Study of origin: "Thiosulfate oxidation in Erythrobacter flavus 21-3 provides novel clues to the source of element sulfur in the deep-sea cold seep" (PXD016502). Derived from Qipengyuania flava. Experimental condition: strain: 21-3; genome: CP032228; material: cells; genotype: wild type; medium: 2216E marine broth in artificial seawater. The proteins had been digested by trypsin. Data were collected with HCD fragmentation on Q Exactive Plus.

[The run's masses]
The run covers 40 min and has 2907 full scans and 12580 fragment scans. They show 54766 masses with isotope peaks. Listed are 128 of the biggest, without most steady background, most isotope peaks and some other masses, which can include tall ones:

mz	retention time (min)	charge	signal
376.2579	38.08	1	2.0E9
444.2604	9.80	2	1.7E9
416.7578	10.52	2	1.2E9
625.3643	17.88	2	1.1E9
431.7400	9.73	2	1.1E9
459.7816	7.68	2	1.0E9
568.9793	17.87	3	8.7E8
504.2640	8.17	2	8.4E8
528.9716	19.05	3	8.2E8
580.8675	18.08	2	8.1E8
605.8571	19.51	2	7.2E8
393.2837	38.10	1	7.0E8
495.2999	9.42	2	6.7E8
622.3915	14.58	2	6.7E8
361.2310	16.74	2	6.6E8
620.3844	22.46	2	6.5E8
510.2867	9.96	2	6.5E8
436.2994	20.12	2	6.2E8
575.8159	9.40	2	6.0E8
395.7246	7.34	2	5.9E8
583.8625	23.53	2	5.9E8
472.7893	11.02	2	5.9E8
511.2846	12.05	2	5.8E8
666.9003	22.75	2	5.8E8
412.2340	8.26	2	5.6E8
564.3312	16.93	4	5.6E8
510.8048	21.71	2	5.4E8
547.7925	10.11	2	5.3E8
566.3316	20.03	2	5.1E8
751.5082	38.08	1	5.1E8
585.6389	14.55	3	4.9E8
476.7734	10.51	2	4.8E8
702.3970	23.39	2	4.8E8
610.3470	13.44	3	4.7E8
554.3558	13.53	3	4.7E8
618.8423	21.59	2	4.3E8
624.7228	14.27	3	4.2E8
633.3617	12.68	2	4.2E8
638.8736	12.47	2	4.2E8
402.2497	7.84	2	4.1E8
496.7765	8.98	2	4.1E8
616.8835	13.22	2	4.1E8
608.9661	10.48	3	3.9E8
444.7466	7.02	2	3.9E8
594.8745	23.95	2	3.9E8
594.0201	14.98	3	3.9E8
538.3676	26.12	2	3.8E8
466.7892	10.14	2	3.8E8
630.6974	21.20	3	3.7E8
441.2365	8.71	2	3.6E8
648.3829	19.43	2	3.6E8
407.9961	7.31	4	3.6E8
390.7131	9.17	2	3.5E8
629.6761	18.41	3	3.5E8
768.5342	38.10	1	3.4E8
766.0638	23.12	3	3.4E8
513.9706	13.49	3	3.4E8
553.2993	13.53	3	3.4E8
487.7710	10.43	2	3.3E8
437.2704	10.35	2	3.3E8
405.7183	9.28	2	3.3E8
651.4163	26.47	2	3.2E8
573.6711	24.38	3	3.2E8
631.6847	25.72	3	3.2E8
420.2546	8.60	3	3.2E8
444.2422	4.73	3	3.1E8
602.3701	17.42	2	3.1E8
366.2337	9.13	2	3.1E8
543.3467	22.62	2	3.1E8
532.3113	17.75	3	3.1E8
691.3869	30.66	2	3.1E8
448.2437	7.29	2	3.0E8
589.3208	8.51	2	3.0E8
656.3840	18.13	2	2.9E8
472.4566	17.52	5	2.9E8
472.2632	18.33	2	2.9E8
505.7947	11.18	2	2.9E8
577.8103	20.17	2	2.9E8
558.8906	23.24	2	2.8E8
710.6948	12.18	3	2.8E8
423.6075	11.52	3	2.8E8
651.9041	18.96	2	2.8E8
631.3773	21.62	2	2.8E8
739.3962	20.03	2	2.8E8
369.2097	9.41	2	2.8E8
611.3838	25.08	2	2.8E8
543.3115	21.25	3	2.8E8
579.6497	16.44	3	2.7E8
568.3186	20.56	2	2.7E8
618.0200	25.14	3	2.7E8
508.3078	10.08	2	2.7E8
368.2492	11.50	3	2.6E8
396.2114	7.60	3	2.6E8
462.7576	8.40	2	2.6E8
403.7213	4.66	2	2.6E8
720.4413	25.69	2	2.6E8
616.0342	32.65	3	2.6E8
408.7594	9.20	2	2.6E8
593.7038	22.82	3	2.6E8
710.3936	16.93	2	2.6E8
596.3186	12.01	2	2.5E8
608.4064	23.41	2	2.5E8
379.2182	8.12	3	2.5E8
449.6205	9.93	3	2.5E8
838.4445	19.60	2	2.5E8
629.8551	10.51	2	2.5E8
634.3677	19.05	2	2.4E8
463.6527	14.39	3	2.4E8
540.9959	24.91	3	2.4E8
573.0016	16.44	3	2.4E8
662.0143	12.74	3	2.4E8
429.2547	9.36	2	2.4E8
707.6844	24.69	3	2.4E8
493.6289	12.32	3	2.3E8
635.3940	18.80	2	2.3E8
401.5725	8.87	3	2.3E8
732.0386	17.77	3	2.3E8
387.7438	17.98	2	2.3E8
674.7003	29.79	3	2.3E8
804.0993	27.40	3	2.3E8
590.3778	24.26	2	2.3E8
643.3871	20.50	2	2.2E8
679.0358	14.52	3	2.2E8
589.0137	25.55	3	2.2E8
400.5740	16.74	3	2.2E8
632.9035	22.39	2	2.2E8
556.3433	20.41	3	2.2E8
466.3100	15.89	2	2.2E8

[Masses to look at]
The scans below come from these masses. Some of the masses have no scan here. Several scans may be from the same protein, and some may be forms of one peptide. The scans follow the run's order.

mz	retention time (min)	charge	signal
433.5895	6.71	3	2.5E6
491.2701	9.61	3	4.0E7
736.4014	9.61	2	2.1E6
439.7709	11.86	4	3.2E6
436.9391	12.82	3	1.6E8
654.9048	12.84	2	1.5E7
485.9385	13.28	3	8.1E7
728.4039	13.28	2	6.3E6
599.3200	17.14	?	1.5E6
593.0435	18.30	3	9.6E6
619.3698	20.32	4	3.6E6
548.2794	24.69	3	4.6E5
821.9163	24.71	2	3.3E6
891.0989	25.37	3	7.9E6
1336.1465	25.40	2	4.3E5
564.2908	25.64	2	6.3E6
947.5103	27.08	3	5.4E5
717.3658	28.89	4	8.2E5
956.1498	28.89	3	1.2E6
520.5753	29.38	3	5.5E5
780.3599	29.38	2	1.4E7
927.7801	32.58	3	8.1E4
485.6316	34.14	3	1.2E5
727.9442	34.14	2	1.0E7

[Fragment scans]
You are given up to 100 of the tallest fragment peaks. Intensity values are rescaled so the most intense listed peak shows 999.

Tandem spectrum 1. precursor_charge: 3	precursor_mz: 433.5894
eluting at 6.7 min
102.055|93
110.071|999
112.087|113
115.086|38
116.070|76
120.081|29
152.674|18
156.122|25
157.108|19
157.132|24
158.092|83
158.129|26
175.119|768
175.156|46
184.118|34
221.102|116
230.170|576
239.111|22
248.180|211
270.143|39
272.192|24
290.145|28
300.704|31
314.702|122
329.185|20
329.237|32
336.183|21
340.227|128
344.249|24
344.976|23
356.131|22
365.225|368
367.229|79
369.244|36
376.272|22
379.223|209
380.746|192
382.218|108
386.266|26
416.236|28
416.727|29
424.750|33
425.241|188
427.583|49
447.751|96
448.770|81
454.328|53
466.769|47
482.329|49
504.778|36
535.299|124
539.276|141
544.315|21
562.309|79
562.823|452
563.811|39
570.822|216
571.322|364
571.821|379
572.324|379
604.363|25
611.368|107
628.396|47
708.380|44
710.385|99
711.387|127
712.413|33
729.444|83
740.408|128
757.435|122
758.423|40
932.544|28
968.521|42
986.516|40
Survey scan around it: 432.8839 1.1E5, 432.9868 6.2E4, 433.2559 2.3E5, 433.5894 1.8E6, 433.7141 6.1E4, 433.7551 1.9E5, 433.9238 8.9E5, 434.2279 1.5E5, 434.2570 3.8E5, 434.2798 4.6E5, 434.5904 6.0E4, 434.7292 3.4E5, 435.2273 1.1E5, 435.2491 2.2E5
Peak annotations:
mz,ion
175.119,y1
290.145,y2
380.746,y4^2+
932.544,y6
466.769,y6^2+
367.229,b1
184.118,b1^2+
539.276,b3
270.143,b3^2+
448.770,b4^2+
562.823,b6^2+
157.108,y1-H2O
158.092,y1-NH3
427.583,precursor-H2O^3+
110.071,immonium H
112.087,immonium R-NH3
230.170,cleaved tag
Proposed peptides: {"(tmt)-HGDK(tmt)LDR": 0.95}
From: DNA-directed DNA polymerase (EKJ_05040, A0A3T1CFB4, Qipengyuania flava)

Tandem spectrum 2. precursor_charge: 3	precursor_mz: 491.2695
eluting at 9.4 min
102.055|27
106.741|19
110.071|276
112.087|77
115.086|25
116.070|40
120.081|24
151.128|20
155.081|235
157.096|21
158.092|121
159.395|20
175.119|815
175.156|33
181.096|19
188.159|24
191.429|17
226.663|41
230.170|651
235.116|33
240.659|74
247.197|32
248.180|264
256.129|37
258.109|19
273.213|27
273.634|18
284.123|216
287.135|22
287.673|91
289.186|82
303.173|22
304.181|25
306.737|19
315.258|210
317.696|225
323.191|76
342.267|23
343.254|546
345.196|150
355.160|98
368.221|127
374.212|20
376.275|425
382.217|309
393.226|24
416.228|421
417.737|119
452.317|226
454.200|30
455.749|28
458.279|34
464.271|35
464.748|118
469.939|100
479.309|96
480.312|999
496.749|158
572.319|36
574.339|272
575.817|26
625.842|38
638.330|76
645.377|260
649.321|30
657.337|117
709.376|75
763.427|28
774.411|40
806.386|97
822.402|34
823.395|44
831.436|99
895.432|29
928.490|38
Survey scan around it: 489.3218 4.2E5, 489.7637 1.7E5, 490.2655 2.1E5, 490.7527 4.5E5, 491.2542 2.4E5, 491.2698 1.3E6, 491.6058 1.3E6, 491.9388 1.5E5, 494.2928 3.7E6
Peak annotations:
mz,ion
376.275,y1
638.330,y3
709.376,y4
895.432,y6
496.749,y7^2+
343.254,b1
480.312,b2
240.659,b2^2+
289.186,b3^2+
317.696,b4^2+
763.427,b5
382.217,b5^2+
417.737,b6^2+
574.339,y3-CH4SO
645.377,y4-CH4SO
831.436,y6-CH4SO
928.490,y7-CH4SO
464.748,y7-CH4SO^2+
315.258,a1
452.317,a2
469.939,precursor-CH4SO^3+
155.081,int PG
235.116,int HP
258.109,int GEA
284.123,int PGE
355.160,int PGEA
102.055,immonium E
110.071,immonium H
230.170,cleaved tag
Proposed peptides: {"(tmt)-IHPGEAM(ox)DK(tmt)": 0.99}
From: Glutamine synthetase (glnA, A0A5P6NAM4, Qipengyuania flava)

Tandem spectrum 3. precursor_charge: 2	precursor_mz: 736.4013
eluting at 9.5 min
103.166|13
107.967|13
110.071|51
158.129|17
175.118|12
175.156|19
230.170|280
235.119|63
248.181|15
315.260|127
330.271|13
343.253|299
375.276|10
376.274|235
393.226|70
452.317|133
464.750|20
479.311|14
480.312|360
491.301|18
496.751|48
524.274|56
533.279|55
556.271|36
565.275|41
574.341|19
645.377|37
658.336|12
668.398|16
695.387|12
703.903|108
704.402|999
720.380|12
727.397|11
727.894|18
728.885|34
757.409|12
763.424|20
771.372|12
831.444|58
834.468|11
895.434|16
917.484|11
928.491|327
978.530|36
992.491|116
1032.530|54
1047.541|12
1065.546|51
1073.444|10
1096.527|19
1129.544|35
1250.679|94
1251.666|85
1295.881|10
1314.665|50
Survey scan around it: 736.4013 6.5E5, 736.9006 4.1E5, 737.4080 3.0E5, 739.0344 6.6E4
The same neutral mass as scan 2, in a different charge state and at about the same time. The peaks in common include that scan's b1, b2, b5, y1, y6 and y7^2+.
Peak annotations:
mz,ion
376.274,y1
491.301,y2
895.434,y6
992.491,y7
496.751,y7^2+
1129.544,y8
565.275,y8^2+
343.253,b1
480.312,b2
763.424,b5
834.468,b6
1096.527,b8
574.341,y3-CH4SO
645.377,y4-CH4SO
831.444,y6-CH4SO
928.491,y7-CH4SO
464.750,y7-CH4SO^2+
1065.546,y8-CH4SO
533.279,y8-CH4SO^2+
556.271,y8-H2O^2+
1032.530,b8-CH4SO
315.260,a1
452.317,a2
704.402,precursor-CH4SO^2+
727.397,precursor-H2O^2+
727.894,precursor-NH3^2+
110.071,immonium H
230.170,cleaved tag
Proposed peptides: {"(tmt)-IHPGEAM(ox)DK(tmt)": 0.99}
From: Glutamine synthetase (glnA, A0A5P6NAM4, Qipengyuania flava)

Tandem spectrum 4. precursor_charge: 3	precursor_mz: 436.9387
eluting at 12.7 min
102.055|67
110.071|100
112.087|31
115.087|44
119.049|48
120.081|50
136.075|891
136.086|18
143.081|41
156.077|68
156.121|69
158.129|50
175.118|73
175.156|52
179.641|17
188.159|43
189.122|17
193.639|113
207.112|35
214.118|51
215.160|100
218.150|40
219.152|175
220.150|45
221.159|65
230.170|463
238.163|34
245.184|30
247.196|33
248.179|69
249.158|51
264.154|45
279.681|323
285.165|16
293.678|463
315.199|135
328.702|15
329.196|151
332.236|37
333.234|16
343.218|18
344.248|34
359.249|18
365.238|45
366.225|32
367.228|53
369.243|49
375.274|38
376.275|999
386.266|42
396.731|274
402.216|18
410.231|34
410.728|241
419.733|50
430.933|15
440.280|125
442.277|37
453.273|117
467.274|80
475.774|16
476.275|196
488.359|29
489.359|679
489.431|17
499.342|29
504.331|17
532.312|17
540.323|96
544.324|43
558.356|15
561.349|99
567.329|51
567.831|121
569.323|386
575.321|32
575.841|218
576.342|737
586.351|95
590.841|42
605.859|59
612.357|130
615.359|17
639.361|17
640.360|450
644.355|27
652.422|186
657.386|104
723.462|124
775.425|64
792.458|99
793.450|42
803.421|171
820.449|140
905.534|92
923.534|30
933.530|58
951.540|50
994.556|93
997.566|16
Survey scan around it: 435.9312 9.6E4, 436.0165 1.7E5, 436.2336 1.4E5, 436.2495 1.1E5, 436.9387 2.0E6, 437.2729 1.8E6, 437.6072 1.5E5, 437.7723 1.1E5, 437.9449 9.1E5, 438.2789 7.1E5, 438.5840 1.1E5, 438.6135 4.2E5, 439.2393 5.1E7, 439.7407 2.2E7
Peak annotations:
mz,ion
376.275,y1
489.359,y2
245.184,y2^2+
652.422,y3
723.462,y4
923.534,y6
386.266,b1
193.639,b1^2+
586.351,b3
293.678,b3^2+
657.386,b4
329.196,b4^2+
820.449,b5
410.728,b5^2+
933.530,b6
467.274,b6^2+
359.249,y1-NH3
905.534,y6-H2O
440.280,b2-NH3
220.150,b2-H2O^2+
569.323,b3-NH3
285.165,b3-NH3^2+
640.360,b4-NH3
803.421,b5-NH3
402.216,b5-NH3^2+
558.356,a3
792.458,a5
430.933,precursor-H2O^3+
102.055,immonium E
112.087,immonium R-NH3
136.075,immonium Y
230.170,cleaved tag
Proposed peptides: {"(tmt)-RAEAYLK(tmt)": 0.95}
From: Glutamine synthetase (glnA, A0A5P6NAM4, Qipengyuania flava)

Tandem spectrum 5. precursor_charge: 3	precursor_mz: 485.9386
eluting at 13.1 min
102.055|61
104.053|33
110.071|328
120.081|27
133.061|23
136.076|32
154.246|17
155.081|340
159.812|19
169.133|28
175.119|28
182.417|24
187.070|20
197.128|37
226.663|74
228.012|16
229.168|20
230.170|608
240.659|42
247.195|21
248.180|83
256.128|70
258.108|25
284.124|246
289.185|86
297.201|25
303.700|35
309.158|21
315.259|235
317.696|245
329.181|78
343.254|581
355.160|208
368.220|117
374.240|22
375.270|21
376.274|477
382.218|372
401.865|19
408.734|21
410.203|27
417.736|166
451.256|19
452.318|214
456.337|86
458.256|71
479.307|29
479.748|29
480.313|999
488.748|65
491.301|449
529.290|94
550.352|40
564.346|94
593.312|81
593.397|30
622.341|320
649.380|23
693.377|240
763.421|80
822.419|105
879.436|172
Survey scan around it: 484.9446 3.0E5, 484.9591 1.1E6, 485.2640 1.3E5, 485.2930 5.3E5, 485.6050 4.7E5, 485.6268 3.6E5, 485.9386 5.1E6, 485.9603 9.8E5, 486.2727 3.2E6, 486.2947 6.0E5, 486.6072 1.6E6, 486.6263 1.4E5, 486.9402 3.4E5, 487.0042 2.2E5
Compared with scan 2, this peptide measures about 15.99 Da lighter. Shared peaks include scan 2's b2, b2^2+, b3^2+, b4^2+, b5, b5^2+, b6^2+ and y1. Shifted by that mass, divided by the ion's charge: scan 2's y3 to 622.341, y4 to 693.377, y6 to 879.436, y7^2+ to 488.748.
Peak annotations:
mz,ion
376.274,y1
491.301,y2
622.341,y3
693.377,y4
822.419,y5
879.436,y6
488.748,y7^2+
343.254,b1
480.313,b2
240.659,b2^2+
289.185,b3^2+
317.696,b4^2+
763.421,b5
382.218,b5^2+
417.736,b6^2+
479.748,y7-H2O^2+
408.734,b6-H2O^2+
315.259,a1
452.318,a2
155.081,int PG
187.070,int GE
258.108,int GEA
284.124,int PGE
355.160,int PGEA
102.055,immonium E
104.053,immonium M
110.071,immonium H
230.170,cleaved tag
Proposed peptides: {"(tmt)-IHPGEAMDK(tmt)": 0.99}
From: Glutamine synthetase (glnA, A0A5P6NAM4, Qipengyuania flava)

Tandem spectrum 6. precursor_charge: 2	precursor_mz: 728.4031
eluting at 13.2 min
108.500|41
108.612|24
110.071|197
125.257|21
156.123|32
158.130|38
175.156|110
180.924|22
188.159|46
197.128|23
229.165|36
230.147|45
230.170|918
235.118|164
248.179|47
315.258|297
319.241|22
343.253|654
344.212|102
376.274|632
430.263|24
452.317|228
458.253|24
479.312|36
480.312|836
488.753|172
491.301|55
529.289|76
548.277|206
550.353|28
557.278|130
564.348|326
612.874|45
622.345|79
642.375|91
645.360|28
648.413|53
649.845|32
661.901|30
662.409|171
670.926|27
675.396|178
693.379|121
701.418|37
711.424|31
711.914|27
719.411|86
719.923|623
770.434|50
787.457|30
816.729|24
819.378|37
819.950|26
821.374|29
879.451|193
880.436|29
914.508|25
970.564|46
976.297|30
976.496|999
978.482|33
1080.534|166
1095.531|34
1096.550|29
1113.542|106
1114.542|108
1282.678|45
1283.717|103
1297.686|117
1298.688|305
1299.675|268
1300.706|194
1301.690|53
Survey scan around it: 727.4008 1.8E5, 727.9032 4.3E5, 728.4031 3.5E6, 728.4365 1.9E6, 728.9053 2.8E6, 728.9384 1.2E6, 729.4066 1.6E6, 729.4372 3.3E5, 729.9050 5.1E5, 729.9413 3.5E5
Same neutral mass as scan 5, in a different charge state and at about the same time. Recurring here: that scan's b1, b2, y1, y2, y3, y4, y6 and y7^2+.
Peak annotations:
mz,ion
376.274,y1
491.301,y2
622.345,y3
693.379,y4
879.451,y6
976.496,y7
488.753,y7^2+
1113.542,y8
557.278,y8^2+
343.253,b1
480.312,b2
1080.534,b8
1095.531,y8-H2O
548.277,y8-H2O^2+
315.258,a1
452.317,a2
235.118,int HP
110.071,immonium H
230.170,cleaved tag
1114.542,y8 13C
Proposed peptides: {"(tmt)-IHPGEAMDK(tmt)": 0.99}
From: Glutamine synthetase (glnA, A0A5P6NAM4, Qipengyuania flava)

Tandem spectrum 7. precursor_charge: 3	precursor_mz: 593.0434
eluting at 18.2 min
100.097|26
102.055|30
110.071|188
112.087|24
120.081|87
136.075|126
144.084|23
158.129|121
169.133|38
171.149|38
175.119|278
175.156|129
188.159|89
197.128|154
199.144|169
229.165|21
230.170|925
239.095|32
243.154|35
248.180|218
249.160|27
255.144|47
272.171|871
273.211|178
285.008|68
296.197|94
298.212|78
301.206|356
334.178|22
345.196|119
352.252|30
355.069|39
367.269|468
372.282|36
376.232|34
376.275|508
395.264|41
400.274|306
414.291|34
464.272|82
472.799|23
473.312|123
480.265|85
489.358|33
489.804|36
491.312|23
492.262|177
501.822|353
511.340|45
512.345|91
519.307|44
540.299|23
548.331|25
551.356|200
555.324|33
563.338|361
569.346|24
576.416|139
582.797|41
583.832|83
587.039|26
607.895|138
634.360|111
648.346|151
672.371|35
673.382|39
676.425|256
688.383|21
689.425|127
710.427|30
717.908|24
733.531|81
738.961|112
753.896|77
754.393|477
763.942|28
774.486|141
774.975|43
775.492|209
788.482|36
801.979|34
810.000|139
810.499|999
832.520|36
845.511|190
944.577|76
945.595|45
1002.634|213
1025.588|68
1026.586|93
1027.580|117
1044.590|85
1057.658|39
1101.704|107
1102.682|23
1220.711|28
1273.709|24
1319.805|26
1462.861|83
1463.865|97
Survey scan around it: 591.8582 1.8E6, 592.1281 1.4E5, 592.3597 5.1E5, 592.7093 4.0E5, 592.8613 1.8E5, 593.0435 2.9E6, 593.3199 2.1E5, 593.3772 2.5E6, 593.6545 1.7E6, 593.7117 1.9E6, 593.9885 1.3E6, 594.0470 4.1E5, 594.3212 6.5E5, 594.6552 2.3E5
Peak annotations:
mz,ion
376.275,y1
733.531,y2
367.269,y2^2+
473.312,y4^2+
1002.634,y5
501.822,y5^2+
1101.704,y6
551.356,y6^2+
607.895,y7^2+
689.425,y8^2+
738.961,y9^2+
301.206,b1
400.274,b2
563.338,b3
676.425,b4
775.492,b5
832.520,b6
1044.590,b8
1026.586,b8-H2O
273.211,a1
372.282,a2
587.039,precursor-H2O^3+
136.075,immonium Y
230.170,cleaved tag
1027.580,b8-H2O 13C
Proposed peptides: {"(tmt)-AVYIVGPDK(tmt)K(tmt)": 0.99}
From: Peroxiredoxin (D0Y83_08840, A0A222EWY7, Qipengyuania flava)

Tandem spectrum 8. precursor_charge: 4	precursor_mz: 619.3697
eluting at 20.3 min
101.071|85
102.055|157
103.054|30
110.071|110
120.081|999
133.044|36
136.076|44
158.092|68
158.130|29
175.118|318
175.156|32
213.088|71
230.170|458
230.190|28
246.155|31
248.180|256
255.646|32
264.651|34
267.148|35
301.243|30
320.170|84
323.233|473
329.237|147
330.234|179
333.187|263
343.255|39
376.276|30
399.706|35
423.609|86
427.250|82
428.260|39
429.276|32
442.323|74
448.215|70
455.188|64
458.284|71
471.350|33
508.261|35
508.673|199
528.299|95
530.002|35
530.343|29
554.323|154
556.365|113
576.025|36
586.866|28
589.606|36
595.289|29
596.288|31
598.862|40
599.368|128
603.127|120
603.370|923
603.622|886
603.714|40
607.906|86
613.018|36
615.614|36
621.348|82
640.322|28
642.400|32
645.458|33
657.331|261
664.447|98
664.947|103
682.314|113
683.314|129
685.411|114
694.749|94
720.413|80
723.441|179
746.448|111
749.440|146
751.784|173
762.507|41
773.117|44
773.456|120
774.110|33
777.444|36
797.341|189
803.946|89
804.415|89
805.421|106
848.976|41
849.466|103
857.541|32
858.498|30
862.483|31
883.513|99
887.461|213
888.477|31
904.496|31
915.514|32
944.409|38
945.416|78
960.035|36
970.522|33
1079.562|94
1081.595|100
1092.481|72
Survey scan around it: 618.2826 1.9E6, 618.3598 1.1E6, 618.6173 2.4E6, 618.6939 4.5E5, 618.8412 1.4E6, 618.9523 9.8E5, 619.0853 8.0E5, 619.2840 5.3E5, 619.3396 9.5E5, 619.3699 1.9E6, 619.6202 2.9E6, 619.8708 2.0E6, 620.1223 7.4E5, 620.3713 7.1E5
Peak annotations:
mz,ion
175.118,y1
645.458,y3
323.233,y3^2+
857.541,y5
429.276,y5^2+
607.906,y6^2+
664.447,y7^2+
530.002,y9^3+
329.237,b1
442.323,b2
556.365,b3
685.411,b4
887.461,b6
915.514,b12^2+
158.092,y1-NH3
848.976,b11-H2O^2+
849.466,b11-NH3^2+
301.243,a1
603.370,precursor-CH4SO^4+
102.055,immonium E
230.170,cleaved tag
603.622,precursor-CH4SO^4+ 13C
664.947,y7^2+ 13C
Proposed peptides: {"(tmt)-VINESDM(ox)ILK(tmt)PDLK(tmt)R": 0.99}
From: Glutamine synthetase (glnA, A0A5P6NAM4, Qipengyuania flava)

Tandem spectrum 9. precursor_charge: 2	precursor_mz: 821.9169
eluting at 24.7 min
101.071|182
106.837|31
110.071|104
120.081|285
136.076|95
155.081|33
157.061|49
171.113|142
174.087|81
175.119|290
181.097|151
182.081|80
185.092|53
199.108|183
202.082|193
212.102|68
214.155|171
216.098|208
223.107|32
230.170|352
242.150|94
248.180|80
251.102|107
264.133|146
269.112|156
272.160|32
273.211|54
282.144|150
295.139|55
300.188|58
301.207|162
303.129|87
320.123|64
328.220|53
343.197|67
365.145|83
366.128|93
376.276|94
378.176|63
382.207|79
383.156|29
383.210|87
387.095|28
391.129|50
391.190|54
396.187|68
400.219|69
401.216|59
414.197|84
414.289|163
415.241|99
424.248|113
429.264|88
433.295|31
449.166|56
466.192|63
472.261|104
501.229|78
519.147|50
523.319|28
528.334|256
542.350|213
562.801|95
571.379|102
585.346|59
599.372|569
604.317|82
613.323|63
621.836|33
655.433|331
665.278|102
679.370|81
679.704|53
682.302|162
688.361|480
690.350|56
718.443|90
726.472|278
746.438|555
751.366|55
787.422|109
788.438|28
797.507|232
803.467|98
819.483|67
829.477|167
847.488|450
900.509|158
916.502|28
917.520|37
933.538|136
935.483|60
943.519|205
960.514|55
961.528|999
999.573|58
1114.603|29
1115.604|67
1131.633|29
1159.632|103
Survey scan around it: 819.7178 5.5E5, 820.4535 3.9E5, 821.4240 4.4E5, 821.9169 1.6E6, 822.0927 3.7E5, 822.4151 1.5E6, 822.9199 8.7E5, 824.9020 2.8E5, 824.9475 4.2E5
Peak annotations:
mz,ion
182.081,y1
269.112,y2
383.156,y3
682.302,y6
301.207,b1
414.289,b2
528.334,b3
599.372,b4
746.438,b5
847.488,b6
961.528,b7
1159.632,b9
251.102,y2-H2O
365.145,y3-H2O
366.128,y3-NH3
466.192,y4-H2O
665.278,y6-NH3
829.477,b6-H2O
943.519,b7-H2O
273.211,a1
571.379,a4
718.443,a5
933.538,a7
1131.633,a9
303.129,int TNS
414.197,int TNPT
501.229,int PTTNS
120.081,immonium F
136.076,immonium Y
230.170,cleaved tag
Proposed peptides: {"(tmt)-ALNAFTNPTTNSY": 0.99}
From: Glutamine synthetase (glnA, A0A5P6NAM4, Qipengyuania flava)

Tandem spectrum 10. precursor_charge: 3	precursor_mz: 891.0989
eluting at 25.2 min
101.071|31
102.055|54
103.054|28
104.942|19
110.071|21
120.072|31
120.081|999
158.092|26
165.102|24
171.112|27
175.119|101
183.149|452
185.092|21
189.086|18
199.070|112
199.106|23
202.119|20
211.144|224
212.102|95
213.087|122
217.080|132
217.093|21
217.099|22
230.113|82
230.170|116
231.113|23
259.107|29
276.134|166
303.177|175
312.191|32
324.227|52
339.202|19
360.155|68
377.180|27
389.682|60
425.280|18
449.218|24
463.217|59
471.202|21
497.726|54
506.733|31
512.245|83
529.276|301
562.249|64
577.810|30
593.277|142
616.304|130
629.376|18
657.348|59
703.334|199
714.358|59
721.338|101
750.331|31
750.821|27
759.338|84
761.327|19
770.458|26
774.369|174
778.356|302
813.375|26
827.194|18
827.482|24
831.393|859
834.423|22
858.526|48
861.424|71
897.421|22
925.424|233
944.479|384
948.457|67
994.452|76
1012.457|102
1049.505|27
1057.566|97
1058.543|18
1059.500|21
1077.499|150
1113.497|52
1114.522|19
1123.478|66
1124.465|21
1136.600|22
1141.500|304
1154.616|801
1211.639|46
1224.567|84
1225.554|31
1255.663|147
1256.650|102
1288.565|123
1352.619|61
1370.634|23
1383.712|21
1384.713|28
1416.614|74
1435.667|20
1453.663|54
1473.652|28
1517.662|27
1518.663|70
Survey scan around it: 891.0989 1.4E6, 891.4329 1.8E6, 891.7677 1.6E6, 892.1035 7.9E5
Peak annotations:
mz,ion
175.119,y1
303.177,y3
529.276,y5
616.304,y6
703.334,y7
774.369,y8
831.393,y9
944.479,y10
1057.566,y11
1154.616,y12
577.810,y12^2+
1255.663,y13
1383.712,y14
593.277,b3
721.338,b4
778.356,b5
925.424,b6
1012.457,b7
1141.500,b8
1288.565,b9
1416.614,b10
1517.662,b11
158.092,y1-NH3
512.245,y5-NH3
813.375,y9-H2O
1136.600,y12-H2O
714.358,b5-CH4SO
761.327,b5-NH3
861.424,b6-CH4SO
948.457,b7-CH4SO
994.452,b7-H2O
1077.499,b8-CH4SO
1123.478,b8-H2O
1124.465,b8-NH3
1224.567,b9-CH4SO
1352.619,b10-CH4SO
171.112,int LG
183.149,int PI-CO
185.092,int SP
189.086,int TD-CO
199.070,int TD-H2O
199.106,int TP
202.119,int QT-CO
211.144,int PI
212.102,int QT-H2O
217.080,int TD
230.113,int QT
276.134,int FQ
312.191,int TPI
324.227,int PIL
377.180,int FQT
101.071,immonium Q
102.055,immonium E
120.081,immonium F
230.170,cleaved tag
1384.713,y14 13C
Proposed peptides: {"(tmt)-M(ox)TDQGFSEFQTPILGASSPEGAR": 0.99}
From: Aspartate--tRNA(Asp/Asn) ligase (aspS, A0A5P6NDT0, Qipengyuania flava)

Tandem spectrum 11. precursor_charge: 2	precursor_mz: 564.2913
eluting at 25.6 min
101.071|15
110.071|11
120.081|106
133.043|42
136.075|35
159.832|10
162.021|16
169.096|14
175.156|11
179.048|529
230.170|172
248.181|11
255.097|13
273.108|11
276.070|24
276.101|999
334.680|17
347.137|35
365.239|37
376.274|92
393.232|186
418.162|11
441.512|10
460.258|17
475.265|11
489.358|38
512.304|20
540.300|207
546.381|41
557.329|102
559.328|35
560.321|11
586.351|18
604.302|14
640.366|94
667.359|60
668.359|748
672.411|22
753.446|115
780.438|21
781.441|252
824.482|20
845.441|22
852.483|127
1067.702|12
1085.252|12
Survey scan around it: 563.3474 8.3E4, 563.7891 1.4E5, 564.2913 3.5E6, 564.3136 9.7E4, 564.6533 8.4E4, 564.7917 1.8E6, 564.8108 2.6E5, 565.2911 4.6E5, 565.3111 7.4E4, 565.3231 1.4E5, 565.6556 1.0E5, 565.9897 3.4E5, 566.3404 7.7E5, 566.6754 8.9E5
Peak annotations:
mz,ion
179.048,y1
276.101,y2
347.137,y3
393.232,b1
540.300,b2
668.359,b3
781.441,b4
852.483,b5
365.239,a1
512.304,a2
640.366,a3
753.446,a4
824.482,a5
169.096,int AP
101.071,immonium Q
120.081,immonium F
133.043,immonium C(cam)
136.075,immonium Y
230.170,cleaved tag
Proposed peptides: {"(tmt)-YFQIAPC(cam)": 0.99}
From: Aspartate--tRNA(Asp/Asn) ligase (aspS, A0A5P6NDT0, Qipengyuania flava)

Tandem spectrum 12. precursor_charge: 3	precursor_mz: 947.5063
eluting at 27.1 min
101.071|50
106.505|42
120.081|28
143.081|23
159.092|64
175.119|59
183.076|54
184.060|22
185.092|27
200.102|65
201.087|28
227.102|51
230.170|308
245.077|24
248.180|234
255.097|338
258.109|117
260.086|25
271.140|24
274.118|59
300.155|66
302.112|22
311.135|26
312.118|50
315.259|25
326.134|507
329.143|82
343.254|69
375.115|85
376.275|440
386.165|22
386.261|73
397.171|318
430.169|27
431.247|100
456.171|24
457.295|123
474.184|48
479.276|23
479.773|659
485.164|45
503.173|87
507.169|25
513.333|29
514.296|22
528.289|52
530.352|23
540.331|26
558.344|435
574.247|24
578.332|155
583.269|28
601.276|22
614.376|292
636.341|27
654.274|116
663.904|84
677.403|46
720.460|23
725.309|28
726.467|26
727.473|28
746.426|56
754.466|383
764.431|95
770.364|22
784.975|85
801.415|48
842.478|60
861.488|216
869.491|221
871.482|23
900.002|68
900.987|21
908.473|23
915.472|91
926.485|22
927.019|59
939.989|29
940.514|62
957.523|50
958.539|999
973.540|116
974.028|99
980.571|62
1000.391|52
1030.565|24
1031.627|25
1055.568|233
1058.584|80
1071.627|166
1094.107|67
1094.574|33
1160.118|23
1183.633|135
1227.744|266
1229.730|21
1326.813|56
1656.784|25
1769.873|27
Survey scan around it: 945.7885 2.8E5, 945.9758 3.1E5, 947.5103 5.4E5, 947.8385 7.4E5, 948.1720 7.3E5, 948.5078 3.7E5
Peak annotations:
mz,ion
376.275,y1
578.332,y3
677.403,y4
764.431,y5
861.488,y6
431.247,y6^2+
958.539,y7
479.773,y7^2+
1071.627,y8
386.261,b2
457.295,b3
558.344,b4
754.466,b6
869.491,b7
1055.568,b8
1183.633,b9
1656.784,b14
1769.873,b15
746.426,y5-H2O
540.331,b4-H2O
530.352,a4
726.467,a6
185.092,int PS
260.086,int SGD
274.118,int N(deam)W-CO
302.112,int N(deam)W
375.115,int SGDD
430.169,int N(deam)WQ
583.269,int PPSVSD
101.071,immonium Q
159.092,immonium W
230.170,cleaved tag
Proposed peptides: {"(tmt)-GVATPVN(deam)WQSGDDVIIPPSVSDK(tmt)": 0.99}
From: Peroxiredoxin (D0Y83_08840, A0A222EWY7, Qipengyuania flava)

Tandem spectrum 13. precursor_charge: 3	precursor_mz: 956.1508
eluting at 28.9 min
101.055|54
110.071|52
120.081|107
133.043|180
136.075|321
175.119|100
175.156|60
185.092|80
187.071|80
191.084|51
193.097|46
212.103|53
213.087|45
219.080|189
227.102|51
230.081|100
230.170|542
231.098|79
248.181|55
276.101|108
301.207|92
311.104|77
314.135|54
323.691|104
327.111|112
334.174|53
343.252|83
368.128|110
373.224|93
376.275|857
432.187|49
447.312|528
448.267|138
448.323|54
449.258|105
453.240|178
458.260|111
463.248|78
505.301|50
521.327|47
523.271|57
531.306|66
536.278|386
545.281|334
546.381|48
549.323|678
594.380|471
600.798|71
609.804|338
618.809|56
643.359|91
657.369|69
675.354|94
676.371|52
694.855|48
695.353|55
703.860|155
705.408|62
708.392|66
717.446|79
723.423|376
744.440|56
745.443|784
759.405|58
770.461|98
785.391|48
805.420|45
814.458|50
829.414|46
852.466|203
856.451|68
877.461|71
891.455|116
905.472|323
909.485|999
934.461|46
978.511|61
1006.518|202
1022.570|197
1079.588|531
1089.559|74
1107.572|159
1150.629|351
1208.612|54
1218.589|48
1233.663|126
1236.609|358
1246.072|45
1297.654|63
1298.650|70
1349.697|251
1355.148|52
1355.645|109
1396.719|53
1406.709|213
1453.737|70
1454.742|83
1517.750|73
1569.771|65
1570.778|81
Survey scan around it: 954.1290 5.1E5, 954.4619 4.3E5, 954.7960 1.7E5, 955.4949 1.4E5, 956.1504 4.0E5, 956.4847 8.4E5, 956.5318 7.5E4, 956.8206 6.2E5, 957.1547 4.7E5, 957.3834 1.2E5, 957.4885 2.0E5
Peak annotations:
mz,ion
376.275,y1
447.312,y2
594.380,y3
723.423,y4
852.466,y5
909.485,y6
1022.570,y7
1079.588,y8
1150.629,y9
1297.654,y10
1517.750,y12
301.207,b1
549.323,b3
745.443,b5
905.472,b6
1006.518,b7
1107.572,b8
1236.609,b9
1349.697,b10
1406.709,b11
1569.771,b12
705.408,y4-H2O
1233.663,y10-CH4SO
1396.719,y11-CH4SO
1089.559,b8-H2O
1218.589,b9-H2O
521.327,a3
717.446,a5
1208.612,a9
187.071,int GE
191.084,int M(ox)A-CO
213.087,int TE-H2O
219.080,int M(ox)A
231.098,int TE
276.101,int M(ox)AG
311.104,int YM(ox)
334.174,int LGY
368.128,int GYM(ox)
120.081,immonium F
133.043,immonium C(cam)
136.075,immonium Y
230.170,cleaved tag
1298.650,y10 13C
1570.778,b12 13C
Proposed peptides: {"(tmt)-AFTPVC(cam)TTELGYM(ox)AGLGEEFAK(tmt)": 0.99}
From: Peroxiredoxin (D0Y83_08840, A0A222EWY7, Qipengyuania flava)

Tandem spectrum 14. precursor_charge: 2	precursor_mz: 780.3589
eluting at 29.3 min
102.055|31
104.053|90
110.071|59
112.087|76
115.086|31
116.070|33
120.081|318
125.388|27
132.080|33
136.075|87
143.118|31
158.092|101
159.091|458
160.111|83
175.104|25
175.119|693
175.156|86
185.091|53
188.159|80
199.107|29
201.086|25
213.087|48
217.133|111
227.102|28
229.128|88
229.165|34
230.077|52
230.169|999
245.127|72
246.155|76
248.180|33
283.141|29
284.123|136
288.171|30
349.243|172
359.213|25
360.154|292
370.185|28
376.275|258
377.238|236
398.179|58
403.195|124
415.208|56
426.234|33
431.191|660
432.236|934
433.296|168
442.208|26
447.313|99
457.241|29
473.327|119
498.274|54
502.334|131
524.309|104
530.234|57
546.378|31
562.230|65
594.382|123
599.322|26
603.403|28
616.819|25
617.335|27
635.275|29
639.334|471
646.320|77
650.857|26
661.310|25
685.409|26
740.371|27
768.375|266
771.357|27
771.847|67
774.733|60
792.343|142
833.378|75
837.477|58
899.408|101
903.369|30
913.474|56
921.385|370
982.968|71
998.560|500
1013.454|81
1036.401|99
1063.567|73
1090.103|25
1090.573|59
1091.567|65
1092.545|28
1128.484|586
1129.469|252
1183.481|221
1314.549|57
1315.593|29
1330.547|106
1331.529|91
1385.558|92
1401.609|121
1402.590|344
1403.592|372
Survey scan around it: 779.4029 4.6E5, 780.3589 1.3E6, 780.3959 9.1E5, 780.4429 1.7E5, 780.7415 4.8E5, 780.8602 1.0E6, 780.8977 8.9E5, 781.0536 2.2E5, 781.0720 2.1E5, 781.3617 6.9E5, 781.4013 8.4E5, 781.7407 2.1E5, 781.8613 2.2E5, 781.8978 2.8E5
Peak annotations:
mz,ion
175.119,y1
246.155,y2
432.236,y3
661.310,y5
792.343,y6
921.385,y7
1036.401,y8
1183.481,y9
377.238,b1
524.309,b2
639.334,b3
768.375,b4
899.408,b5
1013.454,b6
1128.484,b7
1314.549,b8
158.092,y1-NH3
229.128,y2-NH3
415.208,y3-NH3
530.234,y4-NH3
903.369,y7-H2O
349.243,a1
771.357,precursor-H2O^2+
771.847,precursor-NH3^2+
230.077,int ND
102.055,immonium E
104.053,immonium M
112.087,immonium R-NH3
120.081,immonium F
159.091,immonium W
230.169,cleaved tag
Proposed peptides: {"(tmt)-FFDEMNDWAR": 0.99}
From: Aspartate--tRNA(Asp/Asn) ligase (aspS, A0A5P6NDT0, Qipengyuania flava)

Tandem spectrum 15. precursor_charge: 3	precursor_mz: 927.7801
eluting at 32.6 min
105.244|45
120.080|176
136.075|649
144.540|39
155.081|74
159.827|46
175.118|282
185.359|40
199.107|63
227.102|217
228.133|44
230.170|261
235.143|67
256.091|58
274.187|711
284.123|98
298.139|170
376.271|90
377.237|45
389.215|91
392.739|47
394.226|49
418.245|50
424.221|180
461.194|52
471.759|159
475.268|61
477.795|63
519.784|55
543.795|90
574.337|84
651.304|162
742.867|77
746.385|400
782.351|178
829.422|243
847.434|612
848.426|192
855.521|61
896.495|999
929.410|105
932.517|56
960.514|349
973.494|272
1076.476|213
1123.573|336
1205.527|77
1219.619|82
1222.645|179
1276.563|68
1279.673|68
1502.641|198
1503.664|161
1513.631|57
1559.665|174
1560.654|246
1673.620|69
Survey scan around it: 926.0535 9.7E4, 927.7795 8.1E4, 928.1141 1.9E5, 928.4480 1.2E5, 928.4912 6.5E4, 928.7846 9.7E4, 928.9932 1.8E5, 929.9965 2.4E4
Peak annotations:
mz,ion
175.118,y1
274.187,y2
389.215,y3
651.304,y5
782.351,y6
929.410,y7
1076.476,y8
1205.527,y9
1276.563,y10
1502.641,y12
1559.665,y13
418.245,b2
475.268,b3
574.337,b4
746.385,b6
847.434,b7
960.514,b8
1123.573,b9
1222.645,b10
1279.673,b11
829.422,b7-H2O
932.517,a8
155.081,int GP
199.107,int PE-CO
227.102,int PE
284.123,int GPE
298.139,int PEA
120.080,immonium F
136.075,immonium Y
230.170,cleaved tag
Proposed peptides: {"(tmt)-STGVGDTIYVGPEAEFFMFDDVR": 0.99}
From: Glutamine synthetase (glnA, A0A5P6NAM4, Qipengyuania flava)

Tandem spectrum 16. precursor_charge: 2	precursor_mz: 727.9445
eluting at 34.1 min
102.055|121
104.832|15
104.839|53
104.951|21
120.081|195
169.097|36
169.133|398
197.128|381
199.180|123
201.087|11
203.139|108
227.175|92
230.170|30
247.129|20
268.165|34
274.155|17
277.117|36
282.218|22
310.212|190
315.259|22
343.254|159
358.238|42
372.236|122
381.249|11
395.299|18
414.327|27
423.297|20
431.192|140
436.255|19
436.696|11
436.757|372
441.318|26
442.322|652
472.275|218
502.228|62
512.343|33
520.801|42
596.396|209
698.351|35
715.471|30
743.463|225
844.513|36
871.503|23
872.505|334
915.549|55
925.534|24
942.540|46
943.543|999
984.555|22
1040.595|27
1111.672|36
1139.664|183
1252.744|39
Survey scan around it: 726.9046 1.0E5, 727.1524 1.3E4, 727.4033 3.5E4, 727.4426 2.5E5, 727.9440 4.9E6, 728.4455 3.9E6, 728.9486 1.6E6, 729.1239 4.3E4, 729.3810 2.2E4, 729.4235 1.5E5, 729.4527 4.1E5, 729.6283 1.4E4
Peak annotations:
mz,ion
203.139,y2
512.343,y5
343.254,b1
442.322,b2
596.396,b4
743.463,b5
872.505,b6
943.543,b7
1040.595,b8
1139.664,b9
1252.744,b10
925.534,b7-H2O
315.259,a1
414.327,a2
715.471,a5
844.513,a6
915.549,a7
1111.672,a9
169.097,int AP
169.133,int VP-CO
197.128,int VP
199.180,int LL-CO
201.087,int EA
227.175,int LL
268.165,int APV
277.117,int FE
310.212,int PVL
381.249,int APVL
423.297,int PVLL
431.192,int PGFE
502.228,int PGFEA
102.055,immonium E
120.081,immonium F
230.170,cleaved tag
Proposed peptides: {"(tmt)-LVPGFEAPVLLA": 0.99}
From: Glutamine synthetase (glnA, A0A5P6NAM4, Qipengyuania flava)

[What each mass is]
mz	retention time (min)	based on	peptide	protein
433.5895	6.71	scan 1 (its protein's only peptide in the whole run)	(tmt)-HGDK(tmt)LDR	DNA-directed DNA polymerase (A0A3T1CFB4) (rests on one peptide)
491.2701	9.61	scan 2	(tmt)-IHPGEAM(ox)DK(tmt)	glnA
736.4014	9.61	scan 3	(tmt)-IHPGEAM(ox)DK(tmt)	glnA
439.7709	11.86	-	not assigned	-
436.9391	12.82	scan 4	(tmt)-RAEAYLK(tmt)	glnA
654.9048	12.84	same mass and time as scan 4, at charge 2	(tmt)-RAEAYLK(tmt)	glnA
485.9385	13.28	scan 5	(tmt)-IHPGEAMDK(tmt)	glnA
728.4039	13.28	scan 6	(tmt)-IHPGEAMDK(tmt)	glnA
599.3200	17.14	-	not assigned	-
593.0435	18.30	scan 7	(tmt)-AVYIVGPDK(tmt)K(tmt)	Peroxiredoxin (A0A222EWY7)
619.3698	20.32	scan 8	(tmt)-VINESDM(ox)ILK(tmt)PDLK(tmt)R	glnA
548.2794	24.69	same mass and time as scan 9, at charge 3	(tmt)-ALNAFTNPTTNSY	glnA
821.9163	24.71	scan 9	(tmt)-ALNAFTNPTTNSY	glnA
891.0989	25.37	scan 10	(tmt)-M(ox)TDQGFSEFQTPILGASSPEGAR	aspS
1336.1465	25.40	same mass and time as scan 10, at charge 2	(tmt)-M(ox)TDQGFSEFQTPILGASSPEGAR	aspS
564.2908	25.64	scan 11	(tmt)-YFQIAPC(cam)	aspS
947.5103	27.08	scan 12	(tmt)-GVATPVN(deam)WQSGDDVIIPPSVSDK(tmt)	Peroxiredoxin (A0A222EWY7)
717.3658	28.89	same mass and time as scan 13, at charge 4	(tmt)-AFTPVC(cam)TTELGYM(ox)AGLGEEFAK(tmt)	Peroxiredoxin (A0A222EWY7)
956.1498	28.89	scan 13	(tmt)-AFTPVC(cam)TTELGYM(ox)AGLGEEFAK(tmt)	Peroxiredoxin (A0A222EWY7)
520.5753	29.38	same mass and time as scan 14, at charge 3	(tmt)-FFDEMNDWAR	aspS
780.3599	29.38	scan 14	(tmt)-FFDEMNDWAR	aspS
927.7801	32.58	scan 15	(tmt)-STGVGDTIYVGPEAEFFMFDDVR	glnA
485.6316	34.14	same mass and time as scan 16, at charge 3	(tmt)-LVPGFEAPVLLA	glnA
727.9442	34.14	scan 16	(tmt)-LVPGFEAPVLLA	glnA

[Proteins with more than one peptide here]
- Scans 2, 3, 4, 5, 6, 8, 9, 15 and 16: 6 peptides of Glutamine synthetase (glnA, A0A5P6NAM4, Qipengyuania flava). These scans cover residues 61-75, 112-141, 308-320, 323-334 and 387-395 of its 469 residues.
- Scans 7, 12 and 13: 3 peptides of Peroxiredoxin (D0Y83_08840, A0A222EWY7, Qipengyuania flava). These scans cover residues 40-61, 132-141 and 173-195 of its 218 residues.
- Scans 10, 11 and 14: 3 peptides of Aspartate--tRNA(Asp/Asn) ligase (aspS, A0A5P6NDT0, Qipengyuania flava). These scans cover residues 156-178, 213-219 and 340-349 of its 595 residues.